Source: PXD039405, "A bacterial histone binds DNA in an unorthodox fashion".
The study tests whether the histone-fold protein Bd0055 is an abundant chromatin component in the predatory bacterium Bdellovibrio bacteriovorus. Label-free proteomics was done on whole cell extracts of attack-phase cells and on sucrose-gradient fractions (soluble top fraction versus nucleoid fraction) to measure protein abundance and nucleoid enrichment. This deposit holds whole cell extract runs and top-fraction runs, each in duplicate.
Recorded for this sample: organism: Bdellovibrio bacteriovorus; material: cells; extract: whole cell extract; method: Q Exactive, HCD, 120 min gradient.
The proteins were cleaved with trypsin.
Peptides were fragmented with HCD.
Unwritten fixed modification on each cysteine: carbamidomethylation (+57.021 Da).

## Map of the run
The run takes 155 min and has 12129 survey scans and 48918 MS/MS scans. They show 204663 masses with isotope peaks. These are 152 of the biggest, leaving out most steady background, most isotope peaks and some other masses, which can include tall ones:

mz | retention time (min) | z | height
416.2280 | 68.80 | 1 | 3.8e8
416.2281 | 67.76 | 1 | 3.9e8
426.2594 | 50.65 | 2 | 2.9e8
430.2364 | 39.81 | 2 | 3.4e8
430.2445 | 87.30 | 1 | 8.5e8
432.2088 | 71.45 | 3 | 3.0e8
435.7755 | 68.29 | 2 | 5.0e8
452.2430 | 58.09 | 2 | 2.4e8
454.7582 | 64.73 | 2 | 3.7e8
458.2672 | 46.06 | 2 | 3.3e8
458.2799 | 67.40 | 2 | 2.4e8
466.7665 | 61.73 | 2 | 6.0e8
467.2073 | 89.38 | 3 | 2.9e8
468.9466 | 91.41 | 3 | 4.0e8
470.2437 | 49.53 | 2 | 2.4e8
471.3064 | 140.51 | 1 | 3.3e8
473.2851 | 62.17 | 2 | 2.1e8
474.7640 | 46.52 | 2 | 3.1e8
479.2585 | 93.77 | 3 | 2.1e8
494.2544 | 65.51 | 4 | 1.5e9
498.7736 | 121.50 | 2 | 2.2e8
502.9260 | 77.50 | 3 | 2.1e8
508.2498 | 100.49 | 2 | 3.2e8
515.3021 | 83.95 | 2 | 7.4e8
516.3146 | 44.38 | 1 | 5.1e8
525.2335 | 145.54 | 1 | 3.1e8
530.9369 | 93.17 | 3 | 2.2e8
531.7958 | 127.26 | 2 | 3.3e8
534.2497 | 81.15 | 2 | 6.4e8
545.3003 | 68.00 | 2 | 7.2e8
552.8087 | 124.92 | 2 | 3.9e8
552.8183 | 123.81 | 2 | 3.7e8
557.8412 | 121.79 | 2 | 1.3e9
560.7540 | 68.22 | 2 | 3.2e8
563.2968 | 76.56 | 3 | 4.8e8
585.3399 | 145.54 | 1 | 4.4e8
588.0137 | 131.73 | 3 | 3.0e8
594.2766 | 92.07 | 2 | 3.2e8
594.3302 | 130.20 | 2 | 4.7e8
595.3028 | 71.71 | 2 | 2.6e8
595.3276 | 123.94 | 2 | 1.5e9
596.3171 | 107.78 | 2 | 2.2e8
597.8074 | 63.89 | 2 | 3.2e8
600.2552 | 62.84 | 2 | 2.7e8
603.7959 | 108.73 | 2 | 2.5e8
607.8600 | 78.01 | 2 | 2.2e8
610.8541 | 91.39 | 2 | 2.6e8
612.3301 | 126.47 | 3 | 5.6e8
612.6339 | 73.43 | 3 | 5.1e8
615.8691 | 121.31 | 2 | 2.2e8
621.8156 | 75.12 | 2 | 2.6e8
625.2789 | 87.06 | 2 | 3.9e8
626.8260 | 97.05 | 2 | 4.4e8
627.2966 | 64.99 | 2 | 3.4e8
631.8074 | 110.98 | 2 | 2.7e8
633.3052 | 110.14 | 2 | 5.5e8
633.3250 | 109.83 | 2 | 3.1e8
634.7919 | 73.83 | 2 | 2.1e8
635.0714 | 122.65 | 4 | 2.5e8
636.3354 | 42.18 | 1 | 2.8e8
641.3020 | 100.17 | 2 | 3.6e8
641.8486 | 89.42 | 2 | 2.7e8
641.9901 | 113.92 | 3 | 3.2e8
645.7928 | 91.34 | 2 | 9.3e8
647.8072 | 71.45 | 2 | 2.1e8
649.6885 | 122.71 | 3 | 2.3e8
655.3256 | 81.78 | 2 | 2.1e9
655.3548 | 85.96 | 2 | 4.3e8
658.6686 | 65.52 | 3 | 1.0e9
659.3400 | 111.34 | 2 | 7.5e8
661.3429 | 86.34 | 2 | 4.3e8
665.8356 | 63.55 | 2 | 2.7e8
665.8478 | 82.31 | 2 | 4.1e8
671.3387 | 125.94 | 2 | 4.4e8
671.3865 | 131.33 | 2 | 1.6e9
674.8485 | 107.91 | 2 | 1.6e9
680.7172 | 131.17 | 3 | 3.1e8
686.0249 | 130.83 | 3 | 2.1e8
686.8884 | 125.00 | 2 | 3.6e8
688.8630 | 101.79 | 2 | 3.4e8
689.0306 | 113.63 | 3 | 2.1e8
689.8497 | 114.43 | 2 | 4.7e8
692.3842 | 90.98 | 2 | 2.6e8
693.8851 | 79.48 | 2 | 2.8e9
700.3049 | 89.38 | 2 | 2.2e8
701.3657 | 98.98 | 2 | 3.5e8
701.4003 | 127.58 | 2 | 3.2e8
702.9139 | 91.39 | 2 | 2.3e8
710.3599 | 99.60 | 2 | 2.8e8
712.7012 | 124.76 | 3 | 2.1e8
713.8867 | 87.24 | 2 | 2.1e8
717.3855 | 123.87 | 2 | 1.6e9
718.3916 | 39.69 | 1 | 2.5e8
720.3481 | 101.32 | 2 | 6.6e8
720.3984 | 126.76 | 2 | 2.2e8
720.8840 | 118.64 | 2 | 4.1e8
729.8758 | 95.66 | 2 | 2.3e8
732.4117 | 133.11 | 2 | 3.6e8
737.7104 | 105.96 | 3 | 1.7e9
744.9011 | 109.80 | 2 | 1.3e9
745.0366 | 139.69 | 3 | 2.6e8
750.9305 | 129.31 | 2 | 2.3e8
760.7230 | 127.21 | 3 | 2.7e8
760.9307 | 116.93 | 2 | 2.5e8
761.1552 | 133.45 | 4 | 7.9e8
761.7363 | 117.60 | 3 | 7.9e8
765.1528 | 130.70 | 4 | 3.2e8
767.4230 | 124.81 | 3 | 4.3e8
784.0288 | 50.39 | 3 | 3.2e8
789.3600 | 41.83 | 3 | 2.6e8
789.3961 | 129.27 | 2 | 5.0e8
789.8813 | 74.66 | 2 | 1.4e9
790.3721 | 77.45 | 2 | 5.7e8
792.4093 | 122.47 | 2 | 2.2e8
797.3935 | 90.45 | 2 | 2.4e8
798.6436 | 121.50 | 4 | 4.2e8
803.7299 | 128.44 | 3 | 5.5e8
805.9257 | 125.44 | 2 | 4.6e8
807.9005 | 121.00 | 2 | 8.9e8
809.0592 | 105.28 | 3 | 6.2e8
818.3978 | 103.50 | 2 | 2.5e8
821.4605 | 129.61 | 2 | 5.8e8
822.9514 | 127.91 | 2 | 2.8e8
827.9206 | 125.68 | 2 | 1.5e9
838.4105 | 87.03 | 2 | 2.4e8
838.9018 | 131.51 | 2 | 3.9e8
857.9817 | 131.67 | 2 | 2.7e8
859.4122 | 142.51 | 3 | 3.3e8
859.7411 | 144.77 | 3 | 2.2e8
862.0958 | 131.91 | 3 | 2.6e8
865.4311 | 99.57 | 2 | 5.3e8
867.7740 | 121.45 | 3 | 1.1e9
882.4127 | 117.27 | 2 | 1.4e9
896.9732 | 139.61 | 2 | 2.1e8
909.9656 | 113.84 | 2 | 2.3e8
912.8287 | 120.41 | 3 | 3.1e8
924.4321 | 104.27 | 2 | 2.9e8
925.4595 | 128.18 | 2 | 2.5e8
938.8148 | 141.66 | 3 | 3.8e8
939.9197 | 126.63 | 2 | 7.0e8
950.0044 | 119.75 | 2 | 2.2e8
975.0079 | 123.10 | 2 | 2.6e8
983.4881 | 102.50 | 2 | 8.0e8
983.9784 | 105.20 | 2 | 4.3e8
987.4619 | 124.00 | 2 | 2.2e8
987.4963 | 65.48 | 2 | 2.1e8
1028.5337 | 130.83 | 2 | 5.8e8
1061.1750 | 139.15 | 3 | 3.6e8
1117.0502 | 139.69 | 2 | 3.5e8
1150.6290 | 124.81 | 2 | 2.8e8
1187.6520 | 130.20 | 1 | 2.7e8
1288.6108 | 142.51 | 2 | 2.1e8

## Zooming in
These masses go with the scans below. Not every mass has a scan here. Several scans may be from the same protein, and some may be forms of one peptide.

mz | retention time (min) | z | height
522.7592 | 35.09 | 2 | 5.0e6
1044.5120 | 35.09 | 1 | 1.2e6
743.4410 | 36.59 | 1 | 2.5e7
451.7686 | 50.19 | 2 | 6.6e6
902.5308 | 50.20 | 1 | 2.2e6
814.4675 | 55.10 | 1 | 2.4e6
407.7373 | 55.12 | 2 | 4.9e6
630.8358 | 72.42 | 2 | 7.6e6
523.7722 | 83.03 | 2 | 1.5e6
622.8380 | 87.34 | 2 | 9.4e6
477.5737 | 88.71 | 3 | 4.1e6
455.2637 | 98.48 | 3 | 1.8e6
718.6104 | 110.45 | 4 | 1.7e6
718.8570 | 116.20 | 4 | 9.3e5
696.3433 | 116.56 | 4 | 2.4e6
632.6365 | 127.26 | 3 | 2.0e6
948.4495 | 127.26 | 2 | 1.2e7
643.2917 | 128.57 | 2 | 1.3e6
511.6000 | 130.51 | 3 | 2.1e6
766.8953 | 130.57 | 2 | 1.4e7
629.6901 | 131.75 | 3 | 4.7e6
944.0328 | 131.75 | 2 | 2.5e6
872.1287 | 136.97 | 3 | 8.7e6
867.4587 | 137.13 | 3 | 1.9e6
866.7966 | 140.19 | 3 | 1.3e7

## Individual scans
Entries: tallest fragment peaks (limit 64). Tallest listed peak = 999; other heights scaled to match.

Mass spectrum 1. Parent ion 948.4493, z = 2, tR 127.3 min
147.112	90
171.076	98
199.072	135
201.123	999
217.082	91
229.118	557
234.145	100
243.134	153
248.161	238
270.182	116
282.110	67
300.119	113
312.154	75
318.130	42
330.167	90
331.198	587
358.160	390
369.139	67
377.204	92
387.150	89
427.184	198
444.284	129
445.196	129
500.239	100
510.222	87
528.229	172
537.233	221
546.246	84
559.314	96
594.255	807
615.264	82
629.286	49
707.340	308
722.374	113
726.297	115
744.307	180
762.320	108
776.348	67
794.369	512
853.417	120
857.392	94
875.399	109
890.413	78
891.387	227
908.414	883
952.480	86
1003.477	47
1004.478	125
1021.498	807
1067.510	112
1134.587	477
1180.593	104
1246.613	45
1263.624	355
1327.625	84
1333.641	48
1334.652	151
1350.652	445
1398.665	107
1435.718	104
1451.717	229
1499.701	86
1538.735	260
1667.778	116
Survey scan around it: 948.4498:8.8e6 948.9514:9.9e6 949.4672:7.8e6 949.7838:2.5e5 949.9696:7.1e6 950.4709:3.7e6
Rank 1: DIESTSELLNSLGCETK (confident, 99%)
Fragment ions: {"147.112": "y1", "199.072": "int. ES-H2O", "201.123": "a2", "217.082": "int. ES", "229.118": "b2", "243.134": "int. IE", "248.161": "y2", "300.119": "int. EST-H2O", "318.130": "int. EST", "330.167": "a3", "358.160": "b3", "377.204": "y3", "427.184": "b4-H2O", "445.196": "b4", "528.229": "b5-H2O", "537.233": "y4", "594.255": "y5", "615.264": "b6-H2O", "707.340": "y6", "744.307": "b7-H2O", "762.320": "b7", "794.369": "y7", "857.392": "b8-H2O", "875.399": "b8", "891.387": "y8-NH3", "908.414": "y8", "1004.478": "y9-NH3", "1021.498": "y9", "1134.587": "y10", "1263.624": "y11", "1333.641": "y12-NH3", "1350.652": "y12", "1451.717": "y13", "1538.735": "y14", "1667.778": "y15"}

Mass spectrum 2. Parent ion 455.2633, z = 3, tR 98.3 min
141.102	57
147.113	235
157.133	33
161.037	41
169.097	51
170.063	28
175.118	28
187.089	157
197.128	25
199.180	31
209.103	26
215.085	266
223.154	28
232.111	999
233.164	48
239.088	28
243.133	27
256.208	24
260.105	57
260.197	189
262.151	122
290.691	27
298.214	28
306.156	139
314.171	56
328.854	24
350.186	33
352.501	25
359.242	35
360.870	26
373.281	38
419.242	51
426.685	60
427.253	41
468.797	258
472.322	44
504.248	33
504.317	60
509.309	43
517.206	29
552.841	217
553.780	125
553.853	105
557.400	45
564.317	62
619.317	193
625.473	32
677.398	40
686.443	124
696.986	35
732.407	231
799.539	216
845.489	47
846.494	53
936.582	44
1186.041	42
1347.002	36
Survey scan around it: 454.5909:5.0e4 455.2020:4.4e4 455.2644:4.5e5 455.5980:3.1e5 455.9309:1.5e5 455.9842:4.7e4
Rank 1: CVPAHLEALILK (confident, 99%)
Fragment ions: {"141.102": "int. PA-CO", "147.113": "y1", "169.097": "int. PA", "197.128": "int. VP", "209.103": "int. AH", "232.111": "a2", "243.133": "int. LE", "260.105": "b2", "260.197": "y2", "298.214": "int. ALI", "306.156": "int. PAH", "314.171": "int. LEA", "373.281": "y3", "419.242": "int. PAHL", "427.253": "int. LEAL", "468.797": "y8++", "504.317": "y9++", "552.841": "y10++", "557.400": "y5", "619.317": "int. PAHLEA", "686.443": "y6", "936.582": "y8"}

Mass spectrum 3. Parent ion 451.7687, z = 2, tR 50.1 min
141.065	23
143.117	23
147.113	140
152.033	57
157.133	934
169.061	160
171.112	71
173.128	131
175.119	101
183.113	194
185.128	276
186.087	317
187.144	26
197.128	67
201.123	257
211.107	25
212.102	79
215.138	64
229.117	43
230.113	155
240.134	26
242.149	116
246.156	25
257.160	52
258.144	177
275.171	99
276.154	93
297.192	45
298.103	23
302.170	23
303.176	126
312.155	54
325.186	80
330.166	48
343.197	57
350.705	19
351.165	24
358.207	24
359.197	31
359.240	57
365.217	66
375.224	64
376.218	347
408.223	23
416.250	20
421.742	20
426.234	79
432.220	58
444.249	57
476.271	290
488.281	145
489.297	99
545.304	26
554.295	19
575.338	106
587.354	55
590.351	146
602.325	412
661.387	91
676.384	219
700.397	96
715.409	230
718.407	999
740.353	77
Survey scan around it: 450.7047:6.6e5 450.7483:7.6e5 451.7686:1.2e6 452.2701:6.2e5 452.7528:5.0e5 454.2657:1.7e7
Rank 1: ALGATITQK (confident, 99%)
Fragment ions: {"143.117": "int. LG-CO", "147.113": "y1", "157.133": "a2", "171.112": "int. LG", "185.128": "b2", "187.144": "int. TI-CO", "197.128": "int. TI-H2O", "212.102": "int. TQ-H2O", "215.138": "int. TI", "230.113": "int. TQ", "242.149": "b3", "257.160": "y2-H2O", "258.144": "y2-NH3", "275.171": "y2", "325.186": "int. ITQ-H2O", "343.197": "int. ITQ", "350.705": "y7-H2O++", "358.207": "y3-H2O", "376.218": "y3", "416.250": "y8++", "489.297": "y4", "590.351": "y5", "661.387": "y6", "700.397": "y7-H2O", "718.407": "y7"}

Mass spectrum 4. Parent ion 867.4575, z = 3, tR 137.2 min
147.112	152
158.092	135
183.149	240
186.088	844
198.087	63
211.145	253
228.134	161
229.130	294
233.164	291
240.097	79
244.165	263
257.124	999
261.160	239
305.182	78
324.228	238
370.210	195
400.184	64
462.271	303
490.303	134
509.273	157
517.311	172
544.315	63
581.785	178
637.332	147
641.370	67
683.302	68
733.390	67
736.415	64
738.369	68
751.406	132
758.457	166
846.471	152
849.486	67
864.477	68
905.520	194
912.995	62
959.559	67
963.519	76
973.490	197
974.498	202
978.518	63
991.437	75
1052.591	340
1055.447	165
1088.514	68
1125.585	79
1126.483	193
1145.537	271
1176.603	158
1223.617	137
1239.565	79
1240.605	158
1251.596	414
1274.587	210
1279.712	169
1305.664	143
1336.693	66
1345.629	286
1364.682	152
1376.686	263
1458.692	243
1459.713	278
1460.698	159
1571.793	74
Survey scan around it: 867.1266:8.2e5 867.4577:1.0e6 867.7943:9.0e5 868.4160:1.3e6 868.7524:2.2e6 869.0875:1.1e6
Rank 1: NAALPILFSTLLAEGEHVFSNMPK picked at isotope +1 (fairly confident, 90%)
Fragment ions: {"147.112": "y1", "158.092": "a2", "186.088": "b2", "229.130": "a3", "240.097": "b3-NH3", "244.165": "y2", "257.124": "b3", "324.228": "int. LPI", "370.210": "b4", "1088.514": "y9", "1145.537": "y10", "1274.587": "y11", "1345.629": "y12", "1458.692": "y13", "1571.793": "y14"}

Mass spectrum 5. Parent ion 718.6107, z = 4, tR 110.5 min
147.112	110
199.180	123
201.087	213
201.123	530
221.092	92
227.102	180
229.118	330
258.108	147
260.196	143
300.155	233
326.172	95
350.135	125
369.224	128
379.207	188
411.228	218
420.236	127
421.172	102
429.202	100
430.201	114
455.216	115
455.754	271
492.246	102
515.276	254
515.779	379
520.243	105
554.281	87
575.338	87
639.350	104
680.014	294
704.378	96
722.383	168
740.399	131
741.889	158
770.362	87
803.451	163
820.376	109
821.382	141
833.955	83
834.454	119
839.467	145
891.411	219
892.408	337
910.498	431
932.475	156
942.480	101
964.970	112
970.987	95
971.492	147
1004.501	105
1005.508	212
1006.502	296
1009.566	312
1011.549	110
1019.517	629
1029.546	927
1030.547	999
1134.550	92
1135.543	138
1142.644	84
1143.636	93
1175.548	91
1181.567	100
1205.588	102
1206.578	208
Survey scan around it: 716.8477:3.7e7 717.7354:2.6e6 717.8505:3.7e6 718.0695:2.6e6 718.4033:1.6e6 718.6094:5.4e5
Rank 1: YGEAVVSQPGGCAIGSRPIDLHLDGFR (fairly confident, 90%)
Fragment ions: {"221.092": "b2", "350.135": "b3", "379.207": "y3", "421.172": "b4", "492.246": "a5", "520.243": "b5", "680.014": "y19+++", "704.378": "y12-H2O++", "741.889": "y13++", "833.955": "y15++", "834.454": "y15++ isotope", "942.480": "y17++", "970.987": "y18++", "971.492": "y18++ isotope", "1019.517": "y19++"}
Probably mixed in: IHTSTVTVAVIPEVEVSEIK, charge 3, m/z 717.74; its peaks: y1 147.112, y2 260.196, y5 575.338, b6 639.350, y7 803.451, b8 839.467, b9 910.498, b10 1009.566, y9 1029.546

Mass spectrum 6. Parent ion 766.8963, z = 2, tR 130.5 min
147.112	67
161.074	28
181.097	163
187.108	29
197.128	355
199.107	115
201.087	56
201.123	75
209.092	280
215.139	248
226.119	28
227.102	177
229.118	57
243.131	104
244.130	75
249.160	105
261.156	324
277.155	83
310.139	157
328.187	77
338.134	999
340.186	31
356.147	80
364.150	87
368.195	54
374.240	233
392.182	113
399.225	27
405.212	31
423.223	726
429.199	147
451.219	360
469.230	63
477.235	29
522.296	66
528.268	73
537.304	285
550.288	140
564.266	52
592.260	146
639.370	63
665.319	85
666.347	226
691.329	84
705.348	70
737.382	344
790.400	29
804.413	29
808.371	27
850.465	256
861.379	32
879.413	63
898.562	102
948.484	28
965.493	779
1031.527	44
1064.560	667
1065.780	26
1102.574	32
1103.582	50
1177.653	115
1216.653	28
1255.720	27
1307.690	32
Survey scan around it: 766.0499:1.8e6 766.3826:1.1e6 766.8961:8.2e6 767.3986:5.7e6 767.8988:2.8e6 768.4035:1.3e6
Rank 1: EPEIVDLAEYLNK (confident, 99%)
Fragment ions: {"147.112": "y1", "199.107": "a2", "201.087": "int. AE", "201.123": "int. DL-CO", "209.092": "b2-H2O", "227.102": "b2", "229.118": "int. DL", "244.130": "y2-NH3", "249.160": "int. YL-CO", "261.156": "y2", "277.155": "int. YL", "328.187": "int. IVD", "338.134": "b3-H2O", "340.186": "int. PEI", "356.147": "b3", "364.150": "int. AEY", "374.240": "y3", "399.225": "int. VDLA", "429.199": "int. DLAE", "451.219": "b4-H2O", "469.230": "b4", "477.235": "int. LAEY", "537.304": "y4", "550.288": "b5-H2O", "665.319": "b6-H2O", "666.347": "y5", "737.382": "y6", "850.465": "y7", "965.493": "y8", "1064.560": "y9", "1177.653": "y10"}

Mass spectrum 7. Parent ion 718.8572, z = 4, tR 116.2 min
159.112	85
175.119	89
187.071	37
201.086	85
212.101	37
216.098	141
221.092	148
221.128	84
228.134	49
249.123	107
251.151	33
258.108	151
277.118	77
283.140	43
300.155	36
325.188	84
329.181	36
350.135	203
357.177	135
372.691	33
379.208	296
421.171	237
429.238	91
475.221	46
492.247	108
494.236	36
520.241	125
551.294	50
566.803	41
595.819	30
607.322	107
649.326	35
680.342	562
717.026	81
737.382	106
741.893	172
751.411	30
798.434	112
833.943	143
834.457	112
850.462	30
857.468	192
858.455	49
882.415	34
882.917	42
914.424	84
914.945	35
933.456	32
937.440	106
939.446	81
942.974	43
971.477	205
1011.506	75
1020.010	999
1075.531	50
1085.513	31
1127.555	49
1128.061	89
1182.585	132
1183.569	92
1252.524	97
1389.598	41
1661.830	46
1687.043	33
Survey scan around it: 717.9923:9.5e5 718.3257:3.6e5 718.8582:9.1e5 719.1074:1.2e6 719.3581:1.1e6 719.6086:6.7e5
Rank 1: unknown

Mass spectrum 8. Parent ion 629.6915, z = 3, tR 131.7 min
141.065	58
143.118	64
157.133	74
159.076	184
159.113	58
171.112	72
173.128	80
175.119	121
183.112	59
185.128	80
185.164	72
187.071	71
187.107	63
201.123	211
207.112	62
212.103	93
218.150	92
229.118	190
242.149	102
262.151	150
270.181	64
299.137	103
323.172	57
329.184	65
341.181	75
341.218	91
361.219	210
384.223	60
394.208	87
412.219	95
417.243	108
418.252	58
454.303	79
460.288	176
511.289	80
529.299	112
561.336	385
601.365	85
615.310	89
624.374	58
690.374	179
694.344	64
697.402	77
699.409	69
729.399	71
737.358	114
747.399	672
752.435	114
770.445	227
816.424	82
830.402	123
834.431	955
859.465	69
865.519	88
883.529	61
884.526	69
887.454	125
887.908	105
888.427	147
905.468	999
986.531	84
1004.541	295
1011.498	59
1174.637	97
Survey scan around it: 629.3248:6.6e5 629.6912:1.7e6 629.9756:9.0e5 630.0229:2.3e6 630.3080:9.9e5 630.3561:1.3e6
Rank 1: ASASLVLAGLVASGETVVSR (confident, 99%)
Fragment ions: {"141.065": "b2-H2O", "143.118": "int. GL-CO", "157.133": "int. LA-CO", "159.076": "b2", "159.113": "int. VS-CO", "171.112": "int. GL", "173.128": "int. SL-CO", "175.119": "y1", "183.112": "int. SL-H2O", "185.128": "int. LA", "187.071": "int. GE", "187.107": "int. VS", "201.123": "int. SL", "212.103": "b3-H2O", "242.149": "int. LAG", "262.151": "y2", "270.181": "int. GLV", "299.137": "b4-H2O", "341.218": "int. VLAG", "361.219": "y3", "412.219": "b5-H2O", "460.288": "y4", "511.289": "b6-H2O", "529.299": "b6", "561.336": "y5", "624.374": "b7-H2O", "690.374": "y6", "747.399": "y7", "752.435": "b9-H2O", "770.445": "b9", "816.424": "y8-H2O", "834.431": "y8", "865.519": "b10-H2O", "883.529": "b10", "887.454": "y9-H2O", "905.468": "y9", "986.531": "y10-H2O", "1004.541": "y10", "1174.637": "y12"}

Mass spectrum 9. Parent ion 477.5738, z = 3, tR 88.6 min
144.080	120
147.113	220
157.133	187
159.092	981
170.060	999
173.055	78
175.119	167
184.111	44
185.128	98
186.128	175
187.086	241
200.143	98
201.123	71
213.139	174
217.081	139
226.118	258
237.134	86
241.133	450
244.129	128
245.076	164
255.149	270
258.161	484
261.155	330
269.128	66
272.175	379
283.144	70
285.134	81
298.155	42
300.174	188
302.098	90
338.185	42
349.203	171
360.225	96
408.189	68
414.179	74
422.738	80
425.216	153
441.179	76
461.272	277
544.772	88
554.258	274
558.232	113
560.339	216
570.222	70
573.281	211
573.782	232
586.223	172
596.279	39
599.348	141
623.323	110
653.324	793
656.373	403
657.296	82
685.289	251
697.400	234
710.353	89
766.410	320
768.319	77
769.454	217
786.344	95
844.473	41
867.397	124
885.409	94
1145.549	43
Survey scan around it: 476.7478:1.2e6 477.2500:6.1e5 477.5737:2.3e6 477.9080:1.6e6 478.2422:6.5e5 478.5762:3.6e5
Rank 1: WVGDEFHVTVNK (confident, 99%)
Fragment ions: {"147.113": "y1", "159.092": "immonium W", "244.129": "y2-NH3", "258.161": "a2", "261.155": "y2", "302.098": "int. GDE", "338.185": "int. HVT", "349.203": "y6++", "360.225": "y3", "414.179": "int. EFH", "422.738": "y7++", "461.272": "y4", "544.772": "y9++", "560.339": "y5", "573.281": "y10++", "573.782": "y10++ isotope", "697.400": "y6", "844.473": "y7", "1145.549": "y10"}

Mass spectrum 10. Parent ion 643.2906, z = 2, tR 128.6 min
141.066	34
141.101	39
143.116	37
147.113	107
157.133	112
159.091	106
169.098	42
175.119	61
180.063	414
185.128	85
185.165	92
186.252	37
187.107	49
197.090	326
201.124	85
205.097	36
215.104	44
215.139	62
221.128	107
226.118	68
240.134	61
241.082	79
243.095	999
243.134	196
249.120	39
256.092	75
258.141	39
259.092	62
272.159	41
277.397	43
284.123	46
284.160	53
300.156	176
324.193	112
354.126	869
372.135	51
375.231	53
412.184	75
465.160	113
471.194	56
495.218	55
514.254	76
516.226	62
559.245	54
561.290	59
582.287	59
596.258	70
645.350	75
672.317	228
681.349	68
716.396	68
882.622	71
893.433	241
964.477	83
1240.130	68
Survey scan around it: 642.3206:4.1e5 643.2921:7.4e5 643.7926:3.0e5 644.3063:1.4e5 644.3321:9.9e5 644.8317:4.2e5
Rank 1: no peptide assigned

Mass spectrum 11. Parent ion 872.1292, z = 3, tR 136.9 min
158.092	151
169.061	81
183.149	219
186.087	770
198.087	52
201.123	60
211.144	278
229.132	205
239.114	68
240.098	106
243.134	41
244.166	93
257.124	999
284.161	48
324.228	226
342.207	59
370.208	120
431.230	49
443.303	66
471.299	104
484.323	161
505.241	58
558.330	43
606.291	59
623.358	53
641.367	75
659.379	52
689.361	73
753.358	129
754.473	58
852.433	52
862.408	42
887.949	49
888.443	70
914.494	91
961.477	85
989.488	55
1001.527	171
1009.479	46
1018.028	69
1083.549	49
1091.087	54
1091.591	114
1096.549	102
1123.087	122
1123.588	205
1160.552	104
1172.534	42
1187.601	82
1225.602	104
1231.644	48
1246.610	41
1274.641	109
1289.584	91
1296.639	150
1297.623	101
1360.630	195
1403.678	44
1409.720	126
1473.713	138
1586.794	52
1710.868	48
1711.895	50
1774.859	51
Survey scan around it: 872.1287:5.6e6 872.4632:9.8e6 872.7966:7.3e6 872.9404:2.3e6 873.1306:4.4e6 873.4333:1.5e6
Rank 1: NAALPILFSTLLAEGNHVFTNM[Oxidation]PK (confident, 99%)
Fragment ions: {"158.092": "a2", "169.061": "b2-NH3", "183.149": "int. LP-CO", "186.087": "b2", "211.144": "int. LP", "229.132": "a3", "239.114": "b3-H2O", "240.098": "b3-NH3", "244.166": "y2", "257.124": "b3", "324.228": "int. LPI", "370.208": "b4", "471.299": "int. PILF", "505.241": "y4", "558.330": "int. PILFS", "606.291": "y5", "659.379": "int. PILFST", "689.361": "y6-CH4SO", "753.358": "y6", "852.433": "y7", "887.949": "y16++", "888.443": "y16++ isotope", "961.477": "y17++", "989.488": "y8", "1018.028": "y18++", "1091.087": "y20-CH4SO++", "1091.591": "y20-CH4SO++ isotope", "1096.549": "y10-CH4SO", "1123.087": "y20++", "1123.588": "y20++ isotope", "1160.552": "y10", "1225.602": "y11-CH4SO", "1289.584": "y11", "1296.639": "y12-CH4SO", "1360.630": "y12", "1409.720": "y13-CH4SO", "1473.713": "y13", "1586.794": "y14"}

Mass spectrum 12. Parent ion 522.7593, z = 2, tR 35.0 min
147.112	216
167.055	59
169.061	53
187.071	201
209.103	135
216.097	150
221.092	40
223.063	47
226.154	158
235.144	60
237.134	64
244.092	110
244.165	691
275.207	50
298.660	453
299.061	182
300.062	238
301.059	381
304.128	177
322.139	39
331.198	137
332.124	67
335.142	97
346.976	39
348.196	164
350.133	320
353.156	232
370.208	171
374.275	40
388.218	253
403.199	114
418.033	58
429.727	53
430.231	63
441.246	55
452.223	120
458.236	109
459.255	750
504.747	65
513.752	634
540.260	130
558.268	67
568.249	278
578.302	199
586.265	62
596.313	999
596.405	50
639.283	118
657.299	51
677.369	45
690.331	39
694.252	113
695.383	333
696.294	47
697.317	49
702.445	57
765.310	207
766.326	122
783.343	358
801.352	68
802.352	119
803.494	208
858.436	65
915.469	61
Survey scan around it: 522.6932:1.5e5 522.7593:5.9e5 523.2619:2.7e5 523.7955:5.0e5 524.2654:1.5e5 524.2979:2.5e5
Rank 1: EGYVHAGSPK (confident, 99%)
Fragment ions: {"147.112": "y1", "169.061": "b2-H2O", "187.071": "b2", "209.103": "int. HA", "216.097": "int. AGS", "221.092": "int. GY", "226.154": "y2-H2O", "237.134": "int. VH", "244.165": "y2", "298.660": "y6++", "322.139": "a3", "331.198": "y3", "332.124": "b3-H2O", "348.196": "y7++", "350.133": "b3", "353.156": "int. HAGS", "370.208": "y4-H2O", "388.218": "y4", "429.727": "y8++", "441.246": "y5-H2O", "458.236": "y9++", "459.255": "y5", "513.752": "p-H2O++", "558.268": "a5", "568.249": "b5-H2O", "578.302": "y6-H2O", "586.265": "b5", "596.313": "y6", "639.283": "b6-H2O", "657.299": "b6", "677.369": "y7-H2O", "695.383": "y7", "783.343": "b8-H2O", "801.352": "b8", "858.436": "y8", "915.469": "y9"}

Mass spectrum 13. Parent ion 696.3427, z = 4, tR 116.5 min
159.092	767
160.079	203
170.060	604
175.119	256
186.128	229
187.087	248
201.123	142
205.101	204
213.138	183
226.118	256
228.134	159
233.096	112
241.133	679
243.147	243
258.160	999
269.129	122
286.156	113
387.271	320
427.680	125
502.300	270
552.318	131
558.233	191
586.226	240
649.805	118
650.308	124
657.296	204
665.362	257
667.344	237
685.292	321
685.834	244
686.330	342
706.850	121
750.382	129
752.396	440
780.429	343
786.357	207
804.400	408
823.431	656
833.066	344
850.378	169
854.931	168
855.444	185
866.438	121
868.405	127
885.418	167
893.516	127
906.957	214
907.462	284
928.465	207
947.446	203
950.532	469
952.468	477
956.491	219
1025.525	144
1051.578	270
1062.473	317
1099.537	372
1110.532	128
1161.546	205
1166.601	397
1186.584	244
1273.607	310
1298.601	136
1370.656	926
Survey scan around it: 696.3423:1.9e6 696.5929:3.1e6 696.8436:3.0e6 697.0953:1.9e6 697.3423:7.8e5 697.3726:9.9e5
Rank 1: WVGDEFHVTVNKPSSFEASYDLVR (confident, 99%)
Fragment ions: {"159.092": "immonium W", "175.119": "y1", "201.123": "int. VT", "243.147": "int. NK", "258.160": "a2", "286.156": "b2", "387.271": "y3", "502.300": "y4", "665.362": "y5", "685.834": "y12++", "686.330": "y12++ isotope", "706.850": "b12++", "752.396": "y6", "823.431": "y7", "833.066": "y22+++", "906.957": "y16++", "907.462": "y16++ isotope", "952.468": "y8", "956.491": "y17++", "1099.537": "y9", "1186.584": "y10", "1273.607": "y11", "1370.656": "y12"}

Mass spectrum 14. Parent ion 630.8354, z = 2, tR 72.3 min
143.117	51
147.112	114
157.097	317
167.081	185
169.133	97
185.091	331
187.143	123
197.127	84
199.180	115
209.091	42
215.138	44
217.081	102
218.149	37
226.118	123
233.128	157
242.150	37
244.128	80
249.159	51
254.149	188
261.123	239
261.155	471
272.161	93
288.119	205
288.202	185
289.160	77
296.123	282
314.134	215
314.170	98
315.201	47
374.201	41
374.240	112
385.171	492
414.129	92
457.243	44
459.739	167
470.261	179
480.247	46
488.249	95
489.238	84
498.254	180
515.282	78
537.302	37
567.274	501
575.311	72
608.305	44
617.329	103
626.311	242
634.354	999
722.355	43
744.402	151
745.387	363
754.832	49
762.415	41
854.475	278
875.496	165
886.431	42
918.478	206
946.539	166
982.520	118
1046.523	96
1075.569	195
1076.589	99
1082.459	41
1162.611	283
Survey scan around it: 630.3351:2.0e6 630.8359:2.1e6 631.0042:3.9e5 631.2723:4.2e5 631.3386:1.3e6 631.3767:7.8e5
Rank 1: LTGAPVM[Oxidation]ATDLR (fairly confident, 90%)
Fragment ions: {"187.143": "a2", "197.127": "b2-H2O", "215.138": "b2", "254.149": "b3-H2O", "272.161": "b3", "288.202": "y2", "459.739": "y8++", "575.311": "y5", "722.355": "y6", "854.475": "y8-CH4SO", "918.478": "y8", "1046.523": "y10"}
Probably mixed in: PSEALQPYINK, charge 2, m/z 630.34; its peaks: y1 147.112, b2 185.091, y2 261.155, b3 314.134, y3 374.240, b4 385.171, b5 498.254, y4 537.302, b6 626.311, y5 634.354, y6 762.415, y7 875.496, b8 886.431, y8 946.539, y9 1075.569, y10 1162.611

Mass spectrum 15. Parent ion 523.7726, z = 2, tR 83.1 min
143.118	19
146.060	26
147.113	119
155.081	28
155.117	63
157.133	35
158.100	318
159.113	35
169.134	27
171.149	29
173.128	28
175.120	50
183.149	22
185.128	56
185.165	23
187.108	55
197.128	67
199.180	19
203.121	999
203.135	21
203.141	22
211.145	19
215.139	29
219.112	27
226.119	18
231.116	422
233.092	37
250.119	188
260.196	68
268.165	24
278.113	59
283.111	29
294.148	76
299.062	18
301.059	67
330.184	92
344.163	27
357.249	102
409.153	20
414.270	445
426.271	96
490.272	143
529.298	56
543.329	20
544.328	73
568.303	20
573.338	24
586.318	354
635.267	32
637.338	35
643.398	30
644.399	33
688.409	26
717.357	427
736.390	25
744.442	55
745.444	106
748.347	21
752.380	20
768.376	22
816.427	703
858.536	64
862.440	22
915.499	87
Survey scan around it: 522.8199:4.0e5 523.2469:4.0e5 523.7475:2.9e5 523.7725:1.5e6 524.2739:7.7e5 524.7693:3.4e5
Rank 1: MVVMGN[Deamidated]GPLK (confident, 99%)
Fragment ions: {"147.113": "y1", "155.081": "int. GP", "183.149": "int. PL-CO", "203.121": "a2", "211.145": "int. PL", "231.116": "b2", "260.196": "y2", "268.165": "int. GPL", "330.184": "b3", "357.249": "y3", "414.270": "y4", "529.298": "y5", "586.318": "y6", "717.357": "y7", "816.427": "y8", "915.499": "y9"}

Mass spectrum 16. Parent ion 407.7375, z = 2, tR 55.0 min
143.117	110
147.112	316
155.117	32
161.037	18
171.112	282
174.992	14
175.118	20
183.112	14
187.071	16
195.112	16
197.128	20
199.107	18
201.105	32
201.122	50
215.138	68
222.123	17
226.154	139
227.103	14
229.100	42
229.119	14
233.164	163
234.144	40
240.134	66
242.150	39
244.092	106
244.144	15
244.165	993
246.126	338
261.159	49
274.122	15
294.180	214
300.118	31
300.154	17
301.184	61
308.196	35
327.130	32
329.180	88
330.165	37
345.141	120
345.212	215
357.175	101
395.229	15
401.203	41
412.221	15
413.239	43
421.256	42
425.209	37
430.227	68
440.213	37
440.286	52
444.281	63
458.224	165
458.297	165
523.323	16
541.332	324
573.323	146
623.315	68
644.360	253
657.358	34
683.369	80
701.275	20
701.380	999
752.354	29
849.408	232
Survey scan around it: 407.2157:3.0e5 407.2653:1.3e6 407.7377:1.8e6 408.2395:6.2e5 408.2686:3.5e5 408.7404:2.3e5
Rank 1: LGADITPK (confident, 99%)
Fragment ions: {"143.117": "a2", "147.112": "y1", "171.112": "b2", "187.071": "int. AD", "197.128": "int. IT-H2O", "199.107": "int. TP", "201.122": "int. DI-CO", "215.138": "int. IT", "226.154": "y2-H2O", "229.119": "int. DI", "242.150": "b3", "244.092": "int. GAD", "244.165": "y2", "300.154": "int. ADI", "329.180": "a4", "330.165": "int. DIT", "345.212": "y3", "357.175": "b4", "401.203": "int. ADIT", "440.286": "y4-H2O", "458.297": "y4", "573.323": "y5", "644.360": "y6", "683.369": "y7-H2O", "701.380": "y7"}

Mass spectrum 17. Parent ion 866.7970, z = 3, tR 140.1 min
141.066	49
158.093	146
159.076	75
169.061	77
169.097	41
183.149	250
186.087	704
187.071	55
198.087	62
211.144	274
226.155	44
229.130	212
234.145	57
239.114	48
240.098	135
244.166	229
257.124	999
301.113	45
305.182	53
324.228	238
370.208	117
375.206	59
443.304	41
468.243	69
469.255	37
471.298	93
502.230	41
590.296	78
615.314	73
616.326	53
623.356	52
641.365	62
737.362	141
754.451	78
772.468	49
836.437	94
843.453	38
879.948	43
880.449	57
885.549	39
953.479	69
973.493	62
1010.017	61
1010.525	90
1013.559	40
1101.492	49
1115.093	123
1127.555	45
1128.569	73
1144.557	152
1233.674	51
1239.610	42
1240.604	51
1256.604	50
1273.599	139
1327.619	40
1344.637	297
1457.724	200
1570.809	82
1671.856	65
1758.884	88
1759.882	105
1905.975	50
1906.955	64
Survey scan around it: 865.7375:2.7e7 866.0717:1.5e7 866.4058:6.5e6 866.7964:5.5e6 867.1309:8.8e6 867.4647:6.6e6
Compared with scan 11, this peptide measures about 16.00 Da lighter. The peaks in common include that scan's b2, b3, b4 and y2. Shifted by that mass: scan 11's y5 to 590.296, y6 to 737.362, y7 to 836.437, y8 to 973.493, y10 to 1144.557.
Rank 1: NAALPILFSTLLAEGNHVFTNMPK (confident, 99%)
Fragment ions: {"158.093": "a2", "159.076": "int. EG-CO", "169.061": "b2-NH3", "183.149": "int. LP-CO", "186.087": "b2", "187.071": "int. EG", "211.144": "int. LP", "226.155": "y2-H2O", "229.130": "a3", "239.114": "b3-H2O", "240.098": "b3-NH3", "244.166": "y2", "257.124": "b3", "301.113": "int. EGN", "324.228": "int. LPI", "370.208": "b4", "375.206": "y3", "471.298": "int. PILF", "590.296": "y5", "737.362": "y6", "836.437": "y7", "879.948": "y16++", "880.449": "y16++ isotope", "953.479": "y17++", "973.493": "y8", "1010.017": "y18++", "1010.525": "y18++ isotope", "1115.093": "y20++", "1144.557": "y10", "1233.674": "y23-H2O++", "1273.599": "y11", "1327.619": "y12-NH3", "1344.637": "y12", "1457.724": "y13", "1570.809": "y14", "1671.856": "y15", "1758.884": "y16", "1759.882": "y16 isotope"}

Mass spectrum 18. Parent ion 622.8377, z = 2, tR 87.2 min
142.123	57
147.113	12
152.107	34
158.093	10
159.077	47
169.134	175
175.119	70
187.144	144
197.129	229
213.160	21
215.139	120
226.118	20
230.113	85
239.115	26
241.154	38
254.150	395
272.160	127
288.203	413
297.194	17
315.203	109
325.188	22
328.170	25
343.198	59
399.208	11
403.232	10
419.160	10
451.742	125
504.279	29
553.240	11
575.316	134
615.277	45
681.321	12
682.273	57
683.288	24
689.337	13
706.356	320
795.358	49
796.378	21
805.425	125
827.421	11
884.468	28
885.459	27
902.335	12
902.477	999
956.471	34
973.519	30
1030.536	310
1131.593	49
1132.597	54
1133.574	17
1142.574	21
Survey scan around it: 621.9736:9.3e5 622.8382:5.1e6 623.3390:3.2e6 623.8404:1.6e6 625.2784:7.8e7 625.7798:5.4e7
Relative to scan 14, this peptide measures about 16.00 Da lighter. Recurring here: that scan's b2, b3, y2 and y5. Shifted by that mass, divided by the ion's charge: that scan's y6 to 706.356, y8 to 902.477, y8++ to 451.742, y10 to 1030.536.
Rank 1: LTGAPVMATDLR (confident, 99%)
Fragment ions: {"158.093": "y1-NH3", "159.077": "int. TG", "175.119": "y1", "187.144": "a2", "197.129": "b2-H2O", "215.139": "b2", "226.118": "int. GAP", "230.113": "int. TGA", "254.150": "b3-H2O", "272.160": "b3", "288.203": "y2", "315.203": "a4", "325.188": "b4-H2O", "328.170": "int. PVM", "343.198": "b4", "399.208": "int. APVM", "403.232": "y3", "419.160": "int. MATD", "451.742": "y8++", "504.279": "y4", "575.316": "y5", "615.277": "int. PVMATD", "706.356": "y6", "805.425": "y7", "884.468": "y8-H2O", "885.459": "y8-NH3", "902.477": "y8", "973.519": "y9", "1030.536": "y10", "1131.593": "y11", "1132.597": "y11 isotope"}

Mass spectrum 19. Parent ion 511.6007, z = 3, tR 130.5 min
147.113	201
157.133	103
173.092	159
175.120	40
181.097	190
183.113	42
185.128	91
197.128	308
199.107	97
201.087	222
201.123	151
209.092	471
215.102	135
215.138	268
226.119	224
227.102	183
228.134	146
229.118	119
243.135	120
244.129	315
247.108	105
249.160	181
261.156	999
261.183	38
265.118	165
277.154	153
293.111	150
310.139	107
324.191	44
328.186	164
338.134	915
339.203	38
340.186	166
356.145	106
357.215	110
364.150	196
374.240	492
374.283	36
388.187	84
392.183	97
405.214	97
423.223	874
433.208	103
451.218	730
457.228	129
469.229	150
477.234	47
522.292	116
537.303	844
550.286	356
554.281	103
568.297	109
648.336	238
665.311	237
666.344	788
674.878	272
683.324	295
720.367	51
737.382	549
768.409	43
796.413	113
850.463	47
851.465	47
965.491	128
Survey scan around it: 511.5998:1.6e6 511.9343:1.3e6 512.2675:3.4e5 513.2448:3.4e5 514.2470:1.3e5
The same neutral mass as scan 6, at another charge and at about the same time. The peaks in common include that scan's y1, y2, y3, y4, y5, y6, y7 and y8.
Rank 1: EPEIVDLAEYLNK (confident, 99%)
Fragment ions: {"147.113": "y1", "157.133": "int. LA-CO", "173.092": "int. AE-CO", "185.128": "int. LA", "199.107": "a2", "201.087": "int. AE", "201.123": "int. DL-CO", "209.092": "b2-H2O", "215.102": "int. VD", "215.138": "int. EI-CO", "227.102": "b2", "228.134": "int. LN", "229.118": "int. DL", "243.135": "int. EI", "244.129": "y2-NH3", "249.160": "int. YL-CO", "261.156": "y2", "265.118": "int. EY-CO", "277.154": "int. YL", "293.111": "int. EY", "328.186": "int. IVD", "338.134": "b3-H2O", "340.186": "int. PEI", "356.145": "b3", "357.215": "y3-NH3", "364.150": "int. AEY", "374.240": "y3", "451.218": "b4-H2O", "457.228": "int. EIVD", "469.229": "b4", "477.234": "int. LAEY", "537.303": "y4", "550.286": "b5-H2O", "554.281": "int. PEIVD", "568.297": "b5", "648.336": "y5-H2O", "665.311": "b6-H2O", "666.344": "y5", "683.324": "b6", "737.382": "y6", "768.409": "a7", "796.413": "b7", "850.463": "y7", "851.465": "y7 isotope", "965.491": "y8"}

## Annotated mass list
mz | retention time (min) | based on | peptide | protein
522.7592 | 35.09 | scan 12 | EGYVHAGSPK | murA
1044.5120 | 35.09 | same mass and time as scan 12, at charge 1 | EGYVHAGSPK | murA
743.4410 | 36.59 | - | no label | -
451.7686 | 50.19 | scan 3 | ALGATITQK | murA
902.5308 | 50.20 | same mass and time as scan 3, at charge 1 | ALGATITQK | murA
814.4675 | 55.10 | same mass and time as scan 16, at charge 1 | LGADITPK | murA
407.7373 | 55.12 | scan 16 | LGADITPK | murA
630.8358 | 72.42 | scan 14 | LTGAPVM[Oxidation]ATDLR | murA
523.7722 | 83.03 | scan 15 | MVVMGN[Deamidated]GPLK | murA
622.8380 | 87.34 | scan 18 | LTGAPVMATDLR | murA
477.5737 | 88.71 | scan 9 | WVGDEFHVTVNK | murA
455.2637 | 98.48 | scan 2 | CVPAHLEALILK | murA
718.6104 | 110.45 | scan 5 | YGEAVVSQPGGCAIGSRPIDLHLDGFR | murA
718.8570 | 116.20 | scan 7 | no label | -
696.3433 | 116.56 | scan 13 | WVGDEFHVTVNKPSSFEASYDLVR | murA
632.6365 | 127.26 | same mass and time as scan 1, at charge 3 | DIESTSELLNSLGCETK | murA
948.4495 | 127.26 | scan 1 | DIESTSELLNSLGCETK | murA
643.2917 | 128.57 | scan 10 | no label | -
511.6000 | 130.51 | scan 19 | EPEIVDLAEYLNK | murA
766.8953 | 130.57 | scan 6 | EPEIVDLAEYLNK | murA
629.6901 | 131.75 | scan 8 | ASASLVLAGLVASGETVVSR | murA
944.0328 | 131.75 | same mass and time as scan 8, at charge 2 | ASASLVLAGLVASGETVVSR | murA
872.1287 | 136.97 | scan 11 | NAALPILFSTLLAEGNHVFTNM[Oxidation]PK | murA
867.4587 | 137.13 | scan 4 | NAALPILFSTLLAEGEHVFSNMPK picked at isotope +1 | a variant or close relative of murA
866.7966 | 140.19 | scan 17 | NAALPILFSTLLAEGNHVFTNMPK | murA

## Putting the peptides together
- Scans 1, 2, 3, 4, 5, 6, 8, 9, 11, 12, 13, 14, 15, 16, 17, 18 and 19: 14 peptides of UDP-N-acetylglucosamine 1-carboxyvinyltransferase (murA, Q6MRK7) or of its close relatives.